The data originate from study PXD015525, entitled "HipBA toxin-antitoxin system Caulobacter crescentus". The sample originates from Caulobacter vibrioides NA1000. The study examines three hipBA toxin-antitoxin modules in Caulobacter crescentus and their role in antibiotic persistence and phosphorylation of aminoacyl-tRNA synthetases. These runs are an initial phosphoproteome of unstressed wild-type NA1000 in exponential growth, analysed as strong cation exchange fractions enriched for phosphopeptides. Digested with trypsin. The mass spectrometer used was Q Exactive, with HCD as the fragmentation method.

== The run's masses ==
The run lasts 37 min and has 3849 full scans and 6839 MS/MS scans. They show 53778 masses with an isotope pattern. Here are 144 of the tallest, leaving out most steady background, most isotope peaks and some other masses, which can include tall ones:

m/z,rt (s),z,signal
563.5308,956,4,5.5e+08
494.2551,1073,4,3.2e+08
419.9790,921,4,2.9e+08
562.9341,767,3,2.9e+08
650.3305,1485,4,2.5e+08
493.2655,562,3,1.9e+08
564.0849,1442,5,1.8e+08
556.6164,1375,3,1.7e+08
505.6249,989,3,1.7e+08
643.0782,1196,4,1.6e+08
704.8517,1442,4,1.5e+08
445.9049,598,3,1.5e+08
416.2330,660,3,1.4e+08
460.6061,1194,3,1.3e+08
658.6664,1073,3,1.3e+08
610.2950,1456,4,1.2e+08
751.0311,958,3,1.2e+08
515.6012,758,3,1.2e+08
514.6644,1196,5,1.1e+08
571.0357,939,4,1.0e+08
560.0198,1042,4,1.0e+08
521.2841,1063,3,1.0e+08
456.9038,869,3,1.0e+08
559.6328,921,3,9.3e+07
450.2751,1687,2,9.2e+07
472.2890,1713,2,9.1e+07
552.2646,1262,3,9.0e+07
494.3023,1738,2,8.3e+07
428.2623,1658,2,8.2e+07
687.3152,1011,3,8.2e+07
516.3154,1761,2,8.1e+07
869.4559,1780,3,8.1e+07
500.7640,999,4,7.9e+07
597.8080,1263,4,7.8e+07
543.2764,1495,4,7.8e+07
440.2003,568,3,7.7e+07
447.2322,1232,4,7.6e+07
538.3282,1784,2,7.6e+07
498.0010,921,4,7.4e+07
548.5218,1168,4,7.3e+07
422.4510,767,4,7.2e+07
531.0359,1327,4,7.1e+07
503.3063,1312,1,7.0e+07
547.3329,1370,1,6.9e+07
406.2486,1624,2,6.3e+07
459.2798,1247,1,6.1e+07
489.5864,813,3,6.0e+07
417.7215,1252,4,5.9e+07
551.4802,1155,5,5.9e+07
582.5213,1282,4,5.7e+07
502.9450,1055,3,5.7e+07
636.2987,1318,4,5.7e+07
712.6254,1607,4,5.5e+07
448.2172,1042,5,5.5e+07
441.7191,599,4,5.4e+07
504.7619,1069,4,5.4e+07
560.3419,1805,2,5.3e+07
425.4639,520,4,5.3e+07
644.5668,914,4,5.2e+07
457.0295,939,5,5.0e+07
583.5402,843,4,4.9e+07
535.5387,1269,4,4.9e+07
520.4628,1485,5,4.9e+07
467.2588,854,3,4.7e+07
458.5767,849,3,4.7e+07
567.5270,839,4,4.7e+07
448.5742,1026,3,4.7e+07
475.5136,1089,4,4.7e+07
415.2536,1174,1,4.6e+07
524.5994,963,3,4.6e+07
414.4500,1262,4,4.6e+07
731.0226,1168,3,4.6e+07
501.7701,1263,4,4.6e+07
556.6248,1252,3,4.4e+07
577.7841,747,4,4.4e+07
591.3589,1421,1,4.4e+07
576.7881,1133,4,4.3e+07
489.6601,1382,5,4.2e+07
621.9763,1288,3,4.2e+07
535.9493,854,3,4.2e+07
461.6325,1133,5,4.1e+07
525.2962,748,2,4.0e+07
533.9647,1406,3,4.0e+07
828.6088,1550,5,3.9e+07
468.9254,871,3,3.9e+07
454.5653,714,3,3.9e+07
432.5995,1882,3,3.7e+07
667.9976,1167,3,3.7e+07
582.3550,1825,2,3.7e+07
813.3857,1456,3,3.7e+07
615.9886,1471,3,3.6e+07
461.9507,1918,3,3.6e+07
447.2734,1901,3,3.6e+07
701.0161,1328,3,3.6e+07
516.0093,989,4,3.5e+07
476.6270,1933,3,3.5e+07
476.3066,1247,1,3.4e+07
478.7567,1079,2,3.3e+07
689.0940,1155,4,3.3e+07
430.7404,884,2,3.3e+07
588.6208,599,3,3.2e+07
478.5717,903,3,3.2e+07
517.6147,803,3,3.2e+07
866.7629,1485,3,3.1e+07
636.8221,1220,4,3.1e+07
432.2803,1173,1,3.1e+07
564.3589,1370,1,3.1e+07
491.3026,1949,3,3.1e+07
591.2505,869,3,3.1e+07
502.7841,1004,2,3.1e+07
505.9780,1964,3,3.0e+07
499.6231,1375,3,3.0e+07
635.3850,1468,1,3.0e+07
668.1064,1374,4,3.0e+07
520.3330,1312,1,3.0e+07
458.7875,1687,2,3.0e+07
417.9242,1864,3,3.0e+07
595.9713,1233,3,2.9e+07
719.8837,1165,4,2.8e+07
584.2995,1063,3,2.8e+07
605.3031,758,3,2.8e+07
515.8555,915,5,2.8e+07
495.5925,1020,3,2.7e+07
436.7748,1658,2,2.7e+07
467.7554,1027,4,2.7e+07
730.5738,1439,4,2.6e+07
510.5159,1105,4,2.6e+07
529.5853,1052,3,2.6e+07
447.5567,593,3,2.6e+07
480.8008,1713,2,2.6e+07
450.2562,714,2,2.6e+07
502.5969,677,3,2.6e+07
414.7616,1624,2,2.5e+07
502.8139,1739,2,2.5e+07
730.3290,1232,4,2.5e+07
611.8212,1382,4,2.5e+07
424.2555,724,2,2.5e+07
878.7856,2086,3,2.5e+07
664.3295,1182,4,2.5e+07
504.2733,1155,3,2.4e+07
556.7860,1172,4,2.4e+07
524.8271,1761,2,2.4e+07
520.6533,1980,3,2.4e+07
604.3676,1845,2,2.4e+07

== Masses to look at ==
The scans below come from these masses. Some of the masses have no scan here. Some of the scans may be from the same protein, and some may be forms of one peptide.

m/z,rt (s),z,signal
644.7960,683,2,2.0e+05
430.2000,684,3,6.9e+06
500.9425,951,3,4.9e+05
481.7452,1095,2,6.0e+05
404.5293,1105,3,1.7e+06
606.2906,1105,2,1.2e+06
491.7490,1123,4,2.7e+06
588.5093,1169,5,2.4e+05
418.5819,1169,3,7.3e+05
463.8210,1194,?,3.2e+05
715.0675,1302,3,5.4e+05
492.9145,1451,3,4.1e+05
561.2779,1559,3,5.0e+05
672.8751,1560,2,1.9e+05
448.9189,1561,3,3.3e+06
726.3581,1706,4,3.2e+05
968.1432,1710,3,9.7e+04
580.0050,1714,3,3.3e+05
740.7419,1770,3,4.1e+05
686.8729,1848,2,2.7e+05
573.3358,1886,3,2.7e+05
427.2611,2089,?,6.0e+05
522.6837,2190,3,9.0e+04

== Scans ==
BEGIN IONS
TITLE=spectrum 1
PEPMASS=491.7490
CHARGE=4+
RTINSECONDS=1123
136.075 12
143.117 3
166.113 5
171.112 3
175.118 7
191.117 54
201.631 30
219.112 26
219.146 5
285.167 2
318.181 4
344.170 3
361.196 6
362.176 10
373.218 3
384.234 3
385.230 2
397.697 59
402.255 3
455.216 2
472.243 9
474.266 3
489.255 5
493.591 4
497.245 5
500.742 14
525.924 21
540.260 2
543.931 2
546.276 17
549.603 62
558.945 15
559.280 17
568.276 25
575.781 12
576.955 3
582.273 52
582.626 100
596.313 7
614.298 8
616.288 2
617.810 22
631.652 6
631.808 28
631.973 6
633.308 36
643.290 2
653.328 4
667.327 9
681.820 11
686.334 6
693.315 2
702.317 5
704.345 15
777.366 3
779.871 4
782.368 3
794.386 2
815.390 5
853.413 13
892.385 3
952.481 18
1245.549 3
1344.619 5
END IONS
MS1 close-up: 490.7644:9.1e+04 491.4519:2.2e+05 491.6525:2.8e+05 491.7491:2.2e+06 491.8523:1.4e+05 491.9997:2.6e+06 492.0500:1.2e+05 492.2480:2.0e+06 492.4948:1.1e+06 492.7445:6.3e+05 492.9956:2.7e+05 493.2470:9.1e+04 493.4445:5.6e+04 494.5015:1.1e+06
Candidates:
  AFVAGRPDLQDYGGDRRA | confident, 99%
Peak assignments: 136.08: imm(Y), 143.12: internal VA-CO, 171.11: internal VA, 191.12: a2, 201.63: y3^2+, 219.11: b2, 285.17: internal AGR, 318.18: b3, 384.23: internal VAGR, 385.23: y3-NH3, 397.70: y7^2+, 402.26: y3, 525.92: y14^3+, 549.60: y15^3+, 575.78: y10^2+, 582.63: y16^3+, 614.30: y6-NH3, 631.65: y17^3+, 667.33: b12^2+, 681.82: y12^2+, 777.37: y7-NH3, 779.87: y14-NH3^2+, 794.39: y7, 815.39: y15-NH3^2+, 892.39: y8-NH3, 1344.62: y12-H2O
Probably mixed in: RLSDAERDGYVASGQWR (4+, m/z 492.24): 175.12: y1, 361.20: y2, 489.26: y3, 546.28: y4, 633.31: y5, 704.35: y6

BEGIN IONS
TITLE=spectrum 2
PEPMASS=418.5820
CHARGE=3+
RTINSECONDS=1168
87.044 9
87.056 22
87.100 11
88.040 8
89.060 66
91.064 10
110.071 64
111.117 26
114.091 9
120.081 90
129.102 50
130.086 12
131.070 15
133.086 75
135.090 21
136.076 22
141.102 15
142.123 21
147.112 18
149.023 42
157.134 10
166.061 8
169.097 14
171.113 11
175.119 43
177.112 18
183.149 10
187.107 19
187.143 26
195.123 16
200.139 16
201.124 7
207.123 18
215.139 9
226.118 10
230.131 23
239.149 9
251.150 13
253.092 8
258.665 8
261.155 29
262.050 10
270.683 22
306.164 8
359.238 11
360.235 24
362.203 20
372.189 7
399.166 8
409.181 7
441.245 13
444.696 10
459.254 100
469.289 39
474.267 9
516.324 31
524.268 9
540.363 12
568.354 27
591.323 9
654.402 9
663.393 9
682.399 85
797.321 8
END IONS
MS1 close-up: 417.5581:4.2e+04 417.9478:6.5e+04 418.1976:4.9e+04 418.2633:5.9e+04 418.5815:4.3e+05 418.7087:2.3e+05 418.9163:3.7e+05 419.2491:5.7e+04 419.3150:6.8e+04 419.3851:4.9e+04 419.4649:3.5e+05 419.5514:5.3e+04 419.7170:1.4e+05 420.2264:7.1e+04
Candidates:
  ARIAGVNIPTNK | confident, 99%
Peak assignments: 87.06: imm(N), 129.10: y1-H2O, 130.09: y1-NH3, 147.11: y1, 230.13: y4^2+, 261.16: y2, 362.20: y3, 441.25: y4-H2O, 459.25: y4, 469.29: b5, 540.36: a6, 568.35: b6, 654.40: a7, 682.40: b7

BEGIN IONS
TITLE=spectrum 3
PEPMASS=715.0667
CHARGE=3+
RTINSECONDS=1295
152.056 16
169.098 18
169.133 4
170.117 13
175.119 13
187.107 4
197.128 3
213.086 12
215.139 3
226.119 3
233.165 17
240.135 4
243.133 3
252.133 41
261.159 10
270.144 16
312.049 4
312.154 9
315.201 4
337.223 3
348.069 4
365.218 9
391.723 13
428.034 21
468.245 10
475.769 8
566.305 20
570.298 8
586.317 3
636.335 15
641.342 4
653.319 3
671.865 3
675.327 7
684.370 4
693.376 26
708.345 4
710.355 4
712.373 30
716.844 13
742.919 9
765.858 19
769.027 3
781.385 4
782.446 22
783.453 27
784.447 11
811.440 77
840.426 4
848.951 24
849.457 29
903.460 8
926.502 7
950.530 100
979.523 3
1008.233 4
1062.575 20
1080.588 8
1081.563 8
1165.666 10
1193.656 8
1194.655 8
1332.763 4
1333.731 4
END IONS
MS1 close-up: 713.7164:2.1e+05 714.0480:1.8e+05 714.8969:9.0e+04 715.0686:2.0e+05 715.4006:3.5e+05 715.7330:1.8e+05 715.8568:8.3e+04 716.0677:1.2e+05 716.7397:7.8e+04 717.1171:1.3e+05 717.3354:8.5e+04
Candidates:
  ARGLGDAAVPATIPAPVEAAPAK | probable, 90%
Peak assignments: 240.14: internal AAP, 252.13: internal PAT-H2O, 270.14: internal PAT, 315.20: y3, 365.22: internal PAPV, 391.72: y8^2+, 468.25: internal PVEAA, 475.77: y10^2+, 570.30: b6, 586.32: y6, 641.34: b7, 712.37: b8, 742.92: y16-H2O^2+, 782.45: y8, 811.44: b9, 950.53: y10, 979.52: b11, 1062.58: b12-H2O, 1080.59: b12, 1165.67: a13, 1193.66: b13, 1194.66: b13 iso1, 1332.76: y14

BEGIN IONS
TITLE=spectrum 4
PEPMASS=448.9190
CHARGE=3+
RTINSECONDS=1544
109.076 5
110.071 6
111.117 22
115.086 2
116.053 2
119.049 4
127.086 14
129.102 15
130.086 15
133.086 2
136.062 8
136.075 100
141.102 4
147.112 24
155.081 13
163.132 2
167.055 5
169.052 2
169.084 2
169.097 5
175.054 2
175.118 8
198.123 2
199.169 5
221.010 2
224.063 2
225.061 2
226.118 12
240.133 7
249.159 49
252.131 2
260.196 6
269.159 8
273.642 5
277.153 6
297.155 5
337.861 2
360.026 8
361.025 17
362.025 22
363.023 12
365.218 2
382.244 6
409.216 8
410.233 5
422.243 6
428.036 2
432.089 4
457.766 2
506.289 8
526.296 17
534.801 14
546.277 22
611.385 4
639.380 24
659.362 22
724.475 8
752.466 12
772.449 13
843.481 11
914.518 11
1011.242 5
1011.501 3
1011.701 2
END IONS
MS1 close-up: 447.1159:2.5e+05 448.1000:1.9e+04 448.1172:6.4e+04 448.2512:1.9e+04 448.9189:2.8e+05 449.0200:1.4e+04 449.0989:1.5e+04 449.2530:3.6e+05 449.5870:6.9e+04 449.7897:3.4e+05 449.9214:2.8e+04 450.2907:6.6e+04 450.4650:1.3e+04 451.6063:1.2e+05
Candidates:
  YLGPAALLHAYR | confident, 99%
Peak assignments: 110.07: imm(H), 127.09: internal GP-CO, 136.08: imm(Y), 141.10: internal PA-CO, 155.08: internal GP, 169.10: internal PA, 175.12: y1, 226.12: internal GPA, 240.13: internal PAA, 249.16: a2, 273.64: y4^2+, 277.15: b2, 297.16: internal GPAA, 337.86: y9^3+, 409.22: y3, 422.24: y7^2+, 457.77: y8^2+, 506.29: y9^2+, 534.80: y10^2+, 546.28: y4, 659.36: y5, 772.45: y6, 843.48: y7, 914.52: y8

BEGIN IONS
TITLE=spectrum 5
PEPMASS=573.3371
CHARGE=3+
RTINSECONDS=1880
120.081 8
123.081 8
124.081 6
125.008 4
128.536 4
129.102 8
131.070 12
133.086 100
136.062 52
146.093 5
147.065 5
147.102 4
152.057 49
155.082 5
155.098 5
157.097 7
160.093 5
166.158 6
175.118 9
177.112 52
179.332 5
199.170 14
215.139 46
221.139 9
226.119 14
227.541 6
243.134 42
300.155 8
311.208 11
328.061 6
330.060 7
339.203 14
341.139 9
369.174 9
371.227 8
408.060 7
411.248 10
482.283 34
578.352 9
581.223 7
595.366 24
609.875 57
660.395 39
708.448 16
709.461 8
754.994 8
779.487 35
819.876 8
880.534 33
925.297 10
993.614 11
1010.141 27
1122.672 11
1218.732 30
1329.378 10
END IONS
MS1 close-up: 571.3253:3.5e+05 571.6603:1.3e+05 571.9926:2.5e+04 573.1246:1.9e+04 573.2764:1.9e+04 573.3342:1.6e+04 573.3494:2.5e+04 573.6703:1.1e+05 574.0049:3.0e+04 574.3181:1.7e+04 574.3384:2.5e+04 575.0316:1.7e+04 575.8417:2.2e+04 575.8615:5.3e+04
Candidates:
  IEGVTPGALTALLAHVR | confident, 99%
Peak assignments: 129.10: internal GV-CO, 155.08: internal PG, 157.10: internal GV, 175.12: y1, 215.14: a2, 226.12: internal PGA, 243.13: b2, 300.16: b3, 339.20: internal PGAL, 411.25: y3, 482.28: y4, 595.37: y5, 609.88: y12^2+, 660.40: y13^2+, 708.45: y6, 779.49: y7, 880.53: y8, 993.61: y9, 1218.73: y12

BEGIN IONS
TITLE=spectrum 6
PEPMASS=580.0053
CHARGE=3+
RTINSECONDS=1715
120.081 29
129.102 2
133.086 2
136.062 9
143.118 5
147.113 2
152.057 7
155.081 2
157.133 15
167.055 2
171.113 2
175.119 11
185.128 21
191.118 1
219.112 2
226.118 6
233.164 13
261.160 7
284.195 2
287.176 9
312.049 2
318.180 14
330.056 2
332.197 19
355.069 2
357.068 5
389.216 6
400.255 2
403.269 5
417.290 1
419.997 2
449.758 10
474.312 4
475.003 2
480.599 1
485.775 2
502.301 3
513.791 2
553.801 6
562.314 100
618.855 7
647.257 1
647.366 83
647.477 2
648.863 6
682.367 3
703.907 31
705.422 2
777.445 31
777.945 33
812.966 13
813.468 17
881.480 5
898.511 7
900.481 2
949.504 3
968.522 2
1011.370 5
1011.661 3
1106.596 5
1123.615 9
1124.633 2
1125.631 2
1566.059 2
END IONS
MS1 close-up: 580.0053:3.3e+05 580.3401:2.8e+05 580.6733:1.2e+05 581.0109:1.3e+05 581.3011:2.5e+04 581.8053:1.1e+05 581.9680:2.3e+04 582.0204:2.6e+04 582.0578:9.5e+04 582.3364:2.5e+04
Candidates:
  IAFLGLPGAPEVELRR | confident, 99%
Peak assignments: 120.08: imm(F), 143.12: internal LG-CO, 155.08: internal PG, 157.13: a2, 171.11: internal LG, 175.12: y1, 185.13: b2, 191.12: internal AF-CO, 219.11: internal AF, 226.12: internal PGA, 233.16: internal FL-CO, 261.16: internal FL, 284.20: internal LGL, 287.18: y4^2+, 318.18: internal FLG, 332.20: b3, 389.22: internal AFLG, 449.76: y7^2+, 502.30: b5, 513.79: y9^2+, 553.80: y10-NH3^2+, 562.31: y10^2+, 618.86: y11^2+, 647.37: y12^2+, 703.91: y13^2+, 777.45: y14^2+, 777.95: y14^2+ iso1, 812.97: y15^2+, 813.47: y15^2+ iso1, 881.48: y7-NH3, 898.51: y7, 1106.60: y10-NH3, 1123.62: y10

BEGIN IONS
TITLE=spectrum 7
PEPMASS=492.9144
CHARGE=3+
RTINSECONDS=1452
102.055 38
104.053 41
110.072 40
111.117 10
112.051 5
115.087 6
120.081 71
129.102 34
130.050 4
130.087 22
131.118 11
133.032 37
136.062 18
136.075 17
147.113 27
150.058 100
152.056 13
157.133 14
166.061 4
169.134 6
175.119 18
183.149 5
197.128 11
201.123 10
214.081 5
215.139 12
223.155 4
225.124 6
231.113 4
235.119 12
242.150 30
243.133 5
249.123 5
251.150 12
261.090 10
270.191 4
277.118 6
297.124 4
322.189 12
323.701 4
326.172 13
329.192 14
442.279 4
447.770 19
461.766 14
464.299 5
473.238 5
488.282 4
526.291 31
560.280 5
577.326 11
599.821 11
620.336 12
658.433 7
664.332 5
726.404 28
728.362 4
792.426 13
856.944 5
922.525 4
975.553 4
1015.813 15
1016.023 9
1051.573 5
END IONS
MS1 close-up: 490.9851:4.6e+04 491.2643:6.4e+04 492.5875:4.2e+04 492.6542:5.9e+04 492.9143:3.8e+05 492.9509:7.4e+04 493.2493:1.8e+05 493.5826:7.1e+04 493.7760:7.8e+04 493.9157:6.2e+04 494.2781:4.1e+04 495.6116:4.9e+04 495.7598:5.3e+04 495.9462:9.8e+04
Candidates:
  LQLHPHPVEFEM | confident, 99%
Peak assignments: 102.06: imm(E), 104.05: imm(M), 110.07: imm(H), 120.08: imm(F), 150.06: y1, 169.13: internal PV-CO, 197.13: internal PV, 223.16: internal LH-CO, 225.12: b2-NH3, 235.12: internal HP, 242.15: b2, 249.12: internal EF-CO, 251.15: internal LH, 261.09: y2-H2O, 277.12: internal EF, 326.17: internal PVE, 461.77: b8^2+, 473.24: internal PVEF, 526.29: b9^2+, 560.28: internal PHPVE, 599.82: b10^2+, 726.40: b6, 922.53: b8, 1051.57: b9

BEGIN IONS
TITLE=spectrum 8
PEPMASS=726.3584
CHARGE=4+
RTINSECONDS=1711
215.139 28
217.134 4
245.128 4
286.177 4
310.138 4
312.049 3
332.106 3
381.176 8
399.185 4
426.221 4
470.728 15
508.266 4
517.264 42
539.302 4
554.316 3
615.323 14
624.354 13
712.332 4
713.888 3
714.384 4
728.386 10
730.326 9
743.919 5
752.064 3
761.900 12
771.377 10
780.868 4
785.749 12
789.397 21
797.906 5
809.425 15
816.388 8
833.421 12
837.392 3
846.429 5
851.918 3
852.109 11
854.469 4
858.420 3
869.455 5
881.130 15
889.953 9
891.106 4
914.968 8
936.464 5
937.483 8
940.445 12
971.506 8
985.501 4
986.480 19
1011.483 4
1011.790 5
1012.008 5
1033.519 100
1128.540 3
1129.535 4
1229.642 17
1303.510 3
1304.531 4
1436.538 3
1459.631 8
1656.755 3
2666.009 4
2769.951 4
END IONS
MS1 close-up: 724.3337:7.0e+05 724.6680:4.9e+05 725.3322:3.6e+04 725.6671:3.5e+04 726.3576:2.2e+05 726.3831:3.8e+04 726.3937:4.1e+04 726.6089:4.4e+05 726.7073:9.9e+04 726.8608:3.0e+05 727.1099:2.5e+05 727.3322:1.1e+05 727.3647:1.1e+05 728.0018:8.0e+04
Candidates:
  TIAWDRLESQAADDTPVPFSYLNHR | confident, 99%
Peak assignments: 215.14: b2, 217.13: internal PF-CO, 245.13: internal PF, 286.18: b3, 332.11: internal DDT, 426.22: y3, 508.27: y8-H2O^2+, 517.26: y8^2+, 539.30: y4, 615.32: y10^2+, 771.38: y6-H2O, 780.87: y13^2+, 789.40: y6, 816.39: y14^2+, 837.39: b15^2+, 851.92: y15^2+, 936.46: y7, 985.50: b8, 1033.52: y8, 1229.64: y10, 1656.76: b15-NH3

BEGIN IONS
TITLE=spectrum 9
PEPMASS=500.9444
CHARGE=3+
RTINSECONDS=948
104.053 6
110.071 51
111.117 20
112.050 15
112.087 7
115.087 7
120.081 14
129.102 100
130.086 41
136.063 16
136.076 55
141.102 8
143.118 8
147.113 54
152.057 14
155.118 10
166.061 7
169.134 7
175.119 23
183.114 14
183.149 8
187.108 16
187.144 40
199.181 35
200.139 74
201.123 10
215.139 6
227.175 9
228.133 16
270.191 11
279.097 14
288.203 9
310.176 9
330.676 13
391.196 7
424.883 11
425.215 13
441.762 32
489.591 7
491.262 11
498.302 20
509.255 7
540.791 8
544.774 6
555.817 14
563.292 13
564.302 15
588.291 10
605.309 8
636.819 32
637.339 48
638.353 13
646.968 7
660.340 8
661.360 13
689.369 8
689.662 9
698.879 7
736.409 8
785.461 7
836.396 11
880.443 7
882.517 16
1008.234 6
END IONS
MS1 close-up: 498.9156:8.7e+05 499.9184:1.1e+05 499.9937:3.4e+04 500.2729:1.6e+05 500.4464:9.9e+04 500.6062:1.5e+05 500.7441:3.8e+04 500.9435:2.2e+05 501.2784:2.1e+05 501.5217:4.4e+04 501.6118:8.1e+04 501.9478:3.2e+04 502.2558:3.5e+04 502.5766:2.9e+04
Candidates:
  NLYDLPPREQKK | probable, 95%
Peak assignments: 112.09: imm(R-NH3), 129.10: y1-H2O, 130.09: y1-NH3, 136.08: imm(Y), 147.11: y1, 200.14: a2, 228.13: b2, 391.20: b3, 441.76: y7^2+, 498.30: y8^2+, 555.82: y9^2+, 637.34: y10^2+, 736.41: internal PPREQK, 785.46: y6, 882.52: y7

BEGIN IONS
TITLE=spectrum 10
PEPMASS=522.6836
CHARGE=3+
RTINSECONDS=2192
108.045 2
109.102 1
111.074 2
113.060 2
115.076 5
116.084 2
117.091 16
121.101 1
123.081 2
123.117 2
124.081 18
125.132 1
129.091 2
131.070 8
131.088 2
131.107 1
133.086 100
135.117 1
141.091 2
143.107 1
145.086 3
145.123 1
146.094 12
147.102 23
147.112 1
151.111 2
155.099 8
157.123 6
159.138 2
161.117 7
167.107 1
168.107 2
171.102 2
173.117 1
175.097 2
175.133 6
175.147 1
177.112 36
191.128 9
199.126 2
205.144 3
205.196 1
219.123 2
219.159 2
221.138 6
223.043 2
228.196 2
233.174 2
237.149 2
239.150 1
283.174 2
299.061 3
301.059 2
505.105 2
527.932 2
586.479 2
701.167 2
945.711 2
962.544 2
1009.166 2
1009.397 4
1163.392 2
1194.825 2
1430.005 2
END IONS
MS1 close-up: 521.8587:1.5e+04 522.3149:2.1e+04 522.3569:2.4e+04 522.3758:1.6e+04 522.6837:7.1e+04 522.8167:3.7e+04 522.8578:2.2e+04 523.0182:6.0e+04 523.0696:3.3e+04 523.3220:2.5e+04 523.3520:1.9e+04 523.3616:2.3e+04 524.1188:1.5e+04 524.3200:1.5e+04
Candidates: no reliable match

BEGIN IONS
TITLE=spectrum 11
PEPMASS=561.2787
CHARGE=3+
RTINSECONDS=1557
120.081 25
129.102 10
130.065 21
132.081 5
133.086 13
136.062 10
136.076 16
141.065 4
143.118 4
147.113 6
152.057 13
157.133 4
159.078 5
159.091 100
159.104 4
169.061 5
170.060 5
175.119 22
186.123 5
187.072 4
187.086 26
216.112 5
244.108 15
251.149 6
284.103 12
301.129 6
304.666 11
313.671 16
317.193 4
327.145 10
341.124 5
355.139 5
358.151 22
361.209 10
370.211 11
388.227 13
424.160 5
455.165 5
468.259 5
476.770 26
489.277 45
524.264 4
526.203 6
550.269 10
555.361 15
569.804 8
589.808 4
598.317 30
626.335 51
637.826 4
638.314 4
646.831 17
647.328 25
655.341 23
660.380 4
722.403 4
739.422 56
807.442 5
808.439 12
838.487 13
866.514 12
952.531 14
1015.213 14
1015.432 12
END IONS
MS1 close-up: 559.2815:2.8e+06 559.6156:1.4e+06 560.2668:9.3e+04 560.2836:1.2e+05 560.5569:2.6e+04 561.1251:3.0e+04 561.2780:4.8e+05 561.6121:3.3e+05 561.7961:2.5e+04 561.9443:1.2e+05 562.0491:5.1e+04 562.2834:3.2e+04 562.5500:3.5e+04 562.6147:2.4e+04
Candidates:
  EGWNGWNVLHTAAAR | confident, 99%
Peak assignments: 159.08: a2, 159.09: imm(W), 169.06: b2-H2O, 175.12: y1, 187.07: b2, 216.11: internal GW-CO, 244.11: internal GW, 251.15: internal LH, 301.13: internal WN, 304.67: y6-H2O^2+, 313.67: y6^2+, 317.19: y3, 355.14: b3-H2O, 358.15: internal GWN, 361.21: y7-H2O^2+, 370.21: y7^2+, 388.23: y4, 468.26: y9-NH3^2+, 476.77: y9^2+, 489.28: y5, 526.20: b5-H2O, 569.80: y10^2+, 589.81: y11-NH3^2+, 598.32: y11^2+, 626.34: y6, 646.83: y12-NH3^2+, 647.33: y12-NH3^2+ iso1, 655.34: y12^2+, 739.42: y7, 838.49: y8, 952.53: y9

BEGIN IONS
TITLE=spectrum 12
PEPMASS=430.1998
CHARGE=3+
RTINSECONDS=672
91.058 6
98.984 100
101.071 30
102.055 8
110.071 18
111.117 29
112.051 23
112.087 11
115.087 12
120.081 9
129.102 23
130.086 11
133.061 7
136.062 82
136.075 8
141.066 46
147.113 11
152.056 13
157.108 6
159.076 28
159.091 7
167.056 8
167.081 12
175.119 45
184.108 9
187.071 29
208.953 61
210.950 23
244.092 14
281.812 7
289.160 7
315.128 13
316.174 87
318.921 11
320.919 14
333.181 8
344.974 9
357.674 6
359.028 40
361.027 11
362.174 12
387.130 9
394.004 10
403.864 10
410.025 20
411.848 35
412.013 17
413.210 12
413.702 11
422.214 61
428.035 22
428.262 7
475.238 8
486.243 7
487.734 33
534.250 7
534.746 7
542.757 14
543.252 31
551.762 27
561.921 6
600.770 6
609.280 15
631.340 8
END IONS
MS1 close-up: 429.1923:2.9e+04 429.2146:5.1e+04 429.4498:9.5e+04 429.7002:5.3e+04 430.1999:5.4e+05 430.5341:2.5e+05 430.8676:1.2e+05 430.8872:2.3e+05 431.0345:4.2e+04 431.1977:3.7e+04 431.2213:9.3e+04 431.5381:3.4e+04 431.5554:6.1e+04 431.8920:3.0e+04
Candidates:
  ADQMPDHYRR | confident, 99%
Peak assignments: 101.07: imm(Q), 110.07: imm(H), 112.09: imm(R-NH3), 136.08: imm(Y), 157.11: y1-H2O, 159.08: a2, 175.12: y1, 187.07: b2, 315.13: b3, 316.17: y4^2+, 413.21: y6-H2O^2+, 413.70: y6-NH3^2+, 422.21: y6^2+, 487.73: y7^2+, 542.76: y8-H2O^2+, 543.25: y8-NH3^2+, 551.76: y8^2+, 609.28: y9^2+, 631.34: y4

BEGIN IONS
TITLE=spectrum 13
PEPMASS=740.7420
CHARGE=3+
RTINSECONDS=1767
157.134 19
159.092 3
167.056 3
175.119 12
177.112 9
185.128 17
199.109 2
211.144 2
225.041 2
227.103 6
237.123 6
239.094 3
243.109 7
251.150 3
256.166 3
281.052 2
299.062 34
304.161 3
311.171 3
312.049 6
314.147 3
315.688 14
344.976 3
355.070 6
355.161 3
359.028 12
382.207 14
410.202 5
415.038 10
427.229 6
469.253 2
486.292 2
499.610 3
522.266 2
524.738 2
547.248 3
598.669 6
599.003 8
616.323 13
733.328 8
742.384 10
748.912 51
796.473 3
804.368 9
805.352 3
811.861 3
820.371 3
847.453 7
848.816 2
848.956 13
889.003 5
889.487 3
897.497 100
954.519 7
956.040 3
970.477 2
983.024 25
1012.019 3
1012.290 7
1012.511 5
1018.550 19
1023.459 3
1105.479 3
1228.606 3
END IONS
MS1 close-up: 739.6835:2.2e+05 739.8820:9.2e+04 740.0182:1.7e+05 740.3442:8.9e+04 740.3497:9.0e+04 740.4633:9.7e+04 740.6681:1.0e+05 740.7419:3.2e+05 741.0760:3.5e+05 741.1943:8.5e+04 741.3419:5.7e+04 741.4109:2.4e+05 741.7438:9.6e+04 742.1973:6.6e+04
Candidates:
  ALAGNPSIPQALRDQISELAR | probable, 90%
Peak assignments: 157.13: a2, 175.12: y1, 185.13: b2, 211.14: internal IP, 243.11: internal AGN, 256.17: b3, 410.20: b5-NH3, 427.23: b5, 748.91: y13^2+, 897.50: y16^2+, 954.52: y17^2+, 983.02: y18^2+, 1018.55: y19^2+
Probably mixed in: HLAFFPEQAANWAWQDER (3+, m/z 739.35): 251.15: b2, 304.16: y2, 469.25: b4, 547.25: y4, 616.32: b5, 733.33: y5, 804.37: y6, 970.48: b8

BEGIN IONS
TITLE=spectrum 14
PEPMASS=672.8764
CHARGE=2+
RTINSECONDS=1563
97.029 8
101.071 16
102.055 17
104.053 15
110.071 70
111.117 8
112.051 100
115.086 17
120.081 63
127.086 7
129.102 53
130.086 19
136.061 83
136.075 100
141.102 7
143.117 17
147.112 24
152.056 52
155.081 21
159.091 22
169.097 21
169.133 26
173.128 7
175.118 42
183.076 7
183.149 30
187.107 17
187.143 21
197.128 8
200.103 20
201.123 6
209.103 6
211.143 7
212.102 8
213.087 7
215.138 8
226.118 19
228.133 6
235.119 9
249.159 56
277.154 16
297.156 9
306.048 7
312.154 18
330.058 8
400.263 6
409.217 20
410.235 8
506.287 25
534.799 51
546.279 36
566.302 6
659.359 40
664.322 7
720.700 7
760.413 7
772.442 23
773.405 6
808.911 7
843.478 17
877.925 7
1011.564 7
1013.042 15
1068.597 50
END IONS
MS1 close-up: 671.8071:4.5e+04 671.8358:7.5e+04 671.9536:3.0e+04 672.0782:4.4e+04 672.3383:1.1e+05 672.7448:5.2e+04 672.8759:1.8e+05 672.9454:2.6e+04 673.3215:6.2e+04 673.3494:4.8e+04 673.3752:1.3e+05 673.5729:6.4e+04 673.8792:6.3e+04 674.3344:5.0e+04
The same neutral mass as scan 4, at another charge and at about the same time. Shared peaks include that scan's y1, y3, y4, y5, y6, y7, y9^2+ and y10^2+.
Candidates:
  YLGPAALLHAYR | confident, 99%
Peak assignments: 110.07: imm(H), 136.08: imm(Y), 175.12: y1, 226.12: internal GPA, 249.16: a2, 277.15: b2, 297.16: internal GPAA, 409.22: y3, 506.29: y9^2+, 534.80: y10^2+, 546.28: y4, 659.36: y5, 772.44: y6, 843.48: y7, 1011.56: y9, 1068.60: y10

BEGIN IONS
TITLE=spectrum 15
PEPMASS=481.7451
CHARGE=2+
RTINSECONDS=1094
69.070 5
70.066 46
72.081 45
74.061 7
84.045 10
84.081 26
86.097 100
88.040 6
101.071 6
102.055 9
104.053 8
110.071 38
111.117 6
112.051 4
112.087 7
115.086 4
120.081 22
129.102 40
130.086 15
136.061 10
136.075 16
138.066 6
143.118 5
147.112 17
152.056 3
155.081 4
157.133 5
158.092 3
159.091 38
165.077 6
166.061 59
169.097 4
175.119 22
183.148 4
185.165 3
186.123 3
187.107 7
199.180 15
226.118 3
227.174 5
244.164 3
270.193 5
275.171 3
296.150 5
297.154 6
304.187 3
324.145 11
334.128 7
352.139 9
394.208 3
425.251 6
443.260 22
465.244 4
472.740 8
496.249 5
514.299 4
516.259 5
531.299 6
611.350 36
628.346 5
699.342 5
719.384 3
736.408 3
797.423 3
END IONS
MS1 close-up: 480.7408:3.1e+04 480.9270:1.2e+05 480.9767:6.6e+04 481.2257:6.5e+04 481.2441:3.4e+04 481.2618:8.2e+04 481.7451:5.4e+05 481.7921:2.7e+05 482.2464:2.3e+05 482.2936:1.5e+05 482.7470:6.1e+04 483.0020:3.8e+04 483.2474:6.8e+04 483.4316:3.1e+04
Candidates:
  [+27.9949]-HWPAPAGAK | probable, 90%
Peak assignments: 70.07: imm(P), 84.08: imm(K-NH3), 110.07: imm(H), 129.10: y1-H2O, 130.09: y1-NH3, 138.07: a1, 147.11: y1, 159.09: imm(W), 166.06: b1, 226.12: internal PAG, 275.17: y3, 297.15: internal APAG, 324.15: a2, 334.13: b2-H2O, 352.14: b2, 394.21: internal PAPAG, 443.26: y5, 465.24: internal PAPAGA, 472.74: precursor-H2O^2+, 514.30: y6, 611.35: y7, 797.42: y8

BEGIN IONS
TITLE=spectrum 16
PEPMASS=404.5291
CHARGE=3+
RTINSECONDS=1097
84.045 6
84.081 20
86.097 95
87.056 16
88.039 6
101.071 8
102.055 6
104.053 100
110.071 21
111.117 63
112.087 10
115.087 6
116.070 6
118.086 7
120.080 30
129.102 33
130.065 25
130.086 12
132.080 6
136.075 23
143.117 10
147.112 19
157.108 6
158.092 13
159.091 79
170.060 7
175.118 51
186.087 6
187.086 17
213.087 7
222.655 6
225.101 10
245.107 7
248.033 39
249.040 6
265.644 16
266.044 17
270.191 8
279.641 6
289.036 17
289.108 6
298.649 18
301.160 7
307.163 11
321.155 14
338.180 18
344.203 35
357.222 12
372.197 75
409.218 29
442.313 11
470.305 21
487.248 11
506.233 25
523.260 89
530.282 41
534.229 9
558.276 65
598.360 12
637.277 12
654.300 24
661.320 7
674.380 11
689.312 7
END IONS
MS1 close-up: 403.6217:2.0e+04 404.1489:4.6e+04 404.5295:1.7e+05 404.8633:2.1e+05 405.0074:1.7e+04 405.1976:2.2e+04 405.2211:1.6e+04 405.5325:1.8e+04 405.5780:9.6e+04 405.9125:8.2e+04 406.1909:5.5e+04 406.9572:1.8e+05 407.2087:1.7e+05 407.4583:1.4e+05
Candidates:
  RSGAWMNAYR | confident, 99%
Peak assignments: 87.06: imm(N), 104.05: imm(M), 112.09: imm(R-NH3), 136.08: imm(Y), 157.11: y1-H2O, 158.09: y1-NH3, 159.09: imm(W), 175.12: y1, 186.09: internal NA, 279.64: b5^2+, 301.16: b3, 321.16: y2-NH3, 338.18: y2, 344.20: a4, 372.20: b4, 409.22: y3, 506.23: y4-NH3, 523.26: y4, 530.28: a5, 558.28: b5, 637.28: y5-NH3, 654.30: y5, 661.32: a6, 689.31: b6

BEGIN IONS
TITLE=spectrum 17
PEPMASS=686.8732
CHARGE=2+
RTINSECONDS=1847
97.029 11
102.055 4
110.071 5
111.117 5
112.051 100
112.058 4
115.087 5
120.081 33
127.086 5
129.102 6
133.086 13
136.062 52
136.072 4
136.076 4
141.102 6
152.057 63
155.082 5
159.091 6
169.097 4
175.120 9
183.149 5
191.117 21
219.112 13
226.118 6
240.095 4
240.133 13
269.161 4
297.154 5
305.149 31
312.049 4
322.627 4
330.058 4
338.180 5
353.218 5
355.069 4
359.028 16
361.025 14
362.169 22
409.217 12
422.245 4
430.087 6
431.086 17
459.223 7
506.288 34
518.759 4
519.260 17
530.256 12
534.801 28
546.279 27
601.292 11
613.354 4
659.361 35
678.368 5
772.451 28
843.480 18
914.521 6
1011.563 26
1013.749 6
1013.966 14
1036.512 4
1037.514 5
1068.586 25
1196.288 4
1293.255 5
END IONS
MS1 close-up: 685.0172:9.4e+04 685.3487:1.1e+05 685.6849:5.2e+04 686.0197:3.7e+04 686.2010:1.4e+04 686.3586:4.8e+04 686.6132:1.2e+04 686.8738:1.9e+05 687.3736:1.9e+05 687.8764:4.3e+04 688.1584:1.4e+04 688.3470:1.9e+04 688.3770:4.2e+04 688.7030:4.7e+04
Against scan 14, the neutral mass is about 27.99 Da heavier. Shared peaks include scan 14's y4, y5, y6, y7, y9, y9^2+, y10 and y10^2+. Moved by the same mass: scan 14's b2 to 305.15.
Candidates:
  [+27.9949]-YLGPAALLHAYR | probable, 90%
Peak assignments: 110.07: imm(H), 136.08: imm(Y), 175.12: y1, 226.12: internal GPA, 240.13: internal PAA, 297.15: internal GPAA, 305.15: b2, 338.18: y2, 353.22: internal PAAL, 362.17: b3, 409.22: y3, 422.25: y7^2+, 459.22: b4, 506.29: y9^2+, 530.26: b5, 534.80: y10^2+, 546.28: y4, 601.29: b6, 659.36: y5, 678.37: precursor-NH3^2+, 772.45: y6, 843.48: y7, 914.52: y8, 1011.56: y9, 1068.59: y10

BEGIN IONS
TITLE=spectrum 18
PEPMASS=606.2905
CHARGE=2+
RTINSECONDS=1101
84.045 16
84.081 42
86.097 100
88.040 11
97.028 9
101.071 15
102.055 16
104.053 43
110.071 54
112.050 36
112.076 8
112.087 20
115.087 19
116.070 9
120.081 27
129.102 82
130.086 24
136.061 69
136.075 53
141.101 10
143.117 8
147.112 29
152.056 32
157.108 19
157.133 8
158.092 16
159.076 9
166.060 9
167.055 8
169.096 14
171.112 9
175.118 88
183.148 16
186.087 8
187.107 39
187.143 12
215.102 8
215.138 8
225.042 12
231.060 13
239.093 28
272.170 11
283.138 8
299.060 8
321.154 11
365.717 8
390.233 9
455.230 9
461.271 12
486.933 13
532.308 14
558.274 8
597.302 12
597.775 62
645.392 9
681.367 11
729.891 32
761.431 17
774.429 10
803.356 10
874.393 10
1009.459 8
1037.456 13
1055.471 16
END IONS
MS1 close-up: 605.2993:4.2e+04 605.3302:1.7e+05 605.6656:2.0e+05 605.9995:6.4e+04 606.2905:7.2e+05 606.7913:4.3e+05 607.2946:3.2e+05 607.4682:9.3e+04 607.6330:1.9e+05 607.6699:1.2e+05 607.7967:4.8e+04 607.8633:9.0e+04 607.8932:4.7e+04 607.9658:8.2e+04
Candidates:
  RSGAWMNAYR | confident, 99%
Peak assignments: 104.05: imm(M), 112.09: imm(R-NH3), 136.08: imm(Y), 157.11: y1-H2O, 158.09: y1-NH3, 175.12: y1, 321.15: y2-NH3, 558.27: b5, 597.78: precursor-NH3^2+, 803.36: b7, 874.39: b8, 1009.46: a9, 1037.46: b9, 1055.47: y9

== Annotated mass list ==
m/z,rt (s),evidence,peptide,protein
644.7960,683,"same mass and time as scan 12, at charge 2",ADQMPDHYRR,der
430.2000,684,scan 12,ADQMPDHYRR,der
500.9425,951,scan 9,NLYDLPPREQKK,glnA
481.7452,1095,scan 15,[+27.9949]-HWPAPAGAK,Succinate dehydrogenase iron-sulfur subunit (A0A0H3CC40)
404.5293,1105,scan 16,RSGAWMNAYR,Peptidyl-dipeptidase DCP (A0A0H3CG38)
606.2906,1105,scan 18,RSGAWMNAYR,Peptidyl-dipeptidase DCP (A0A0H3CG38)
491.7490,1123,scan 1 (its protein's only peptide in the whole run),AFVAGRPDLQDYGGDRRA,SpsF-related cytidylyltransferase (A0A0H3CBW8) (rests on one peptide)
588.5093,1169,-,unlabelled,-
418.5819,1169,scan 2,ARIAGVNIPTNK,rpsM
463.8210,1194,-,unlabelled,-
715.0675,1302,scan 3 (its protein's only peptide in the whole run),ARGLGDAAVPATIPAPVEAAPAK,rplU (rests on one peptide)
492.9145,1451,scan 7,LQLHPHPVEFEM,glnA
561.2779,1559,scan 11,EGWNGWNVLHTAAAR,nuoG
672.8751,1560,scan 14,YLGPAALLHAYR,Succinate dehydrogenase iron-sulfur subunit (A0A0H3CC40)
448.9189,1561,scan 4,YLGPAALLHAYR,Succinate dehydrogenase iron-sulfur subunit (A0A0H3CC40)
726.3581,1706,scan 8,TIAWDRLESQAADDTPVPFSYLNHR,mnmG
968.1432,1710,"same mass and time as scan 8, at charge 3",TIAWDRLESQAADDTPVPFSYLNHR,mnmG
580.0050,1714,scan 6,IAFLGLPGAPEVELRR,LacI-family transcriptional regulator SucR (A0A0H3C7J3)
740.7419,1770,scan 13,ALAGNPSIPQALRDQISELAR,LacI-family transcriptional regulator SucR (A0A0H3C7J3)
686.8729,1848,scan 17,[+27.9949]-YLGPAALLHAYR,Succinate dehydrogenase iron-sulfur subunit (A0A0H3CC40)
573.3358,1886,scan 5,IEGVTPGALTALLAHVR,mnmG
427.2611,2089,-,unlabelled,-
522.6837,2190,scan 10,unlabelled,-

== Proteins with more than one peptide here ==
- Scans 4, 14, 15 and 17: 2 peptides of Succinate dehydrogenase iron-sulfur subunit (CCNA_03641, A0A0H3CC40). These scans cover residues 17-25 and 191-202 of its 260 residues.
- Scans 5 and 8: 2 peptides of tRNA uridine 5-carboxymethylaminomethyl modification enzyme MnmG (mnmG, B8GW33). These scans cover residues 207-231 and 597-613 of its 618 residues.
- Scans 6 and 13: 2 peptides of LacI-family transcriptional regulator SucR (CCNA_01195, A0A0H3C7J3). These scans cover residues 32-52 and 195-210 of its 341 residues.
- Scans 7 and 9: 2 peptides of Glutamine synthetase (glnA, A0A0H3C9D7). These scans cover residues 396-407 and 454-465 of its 469 residues.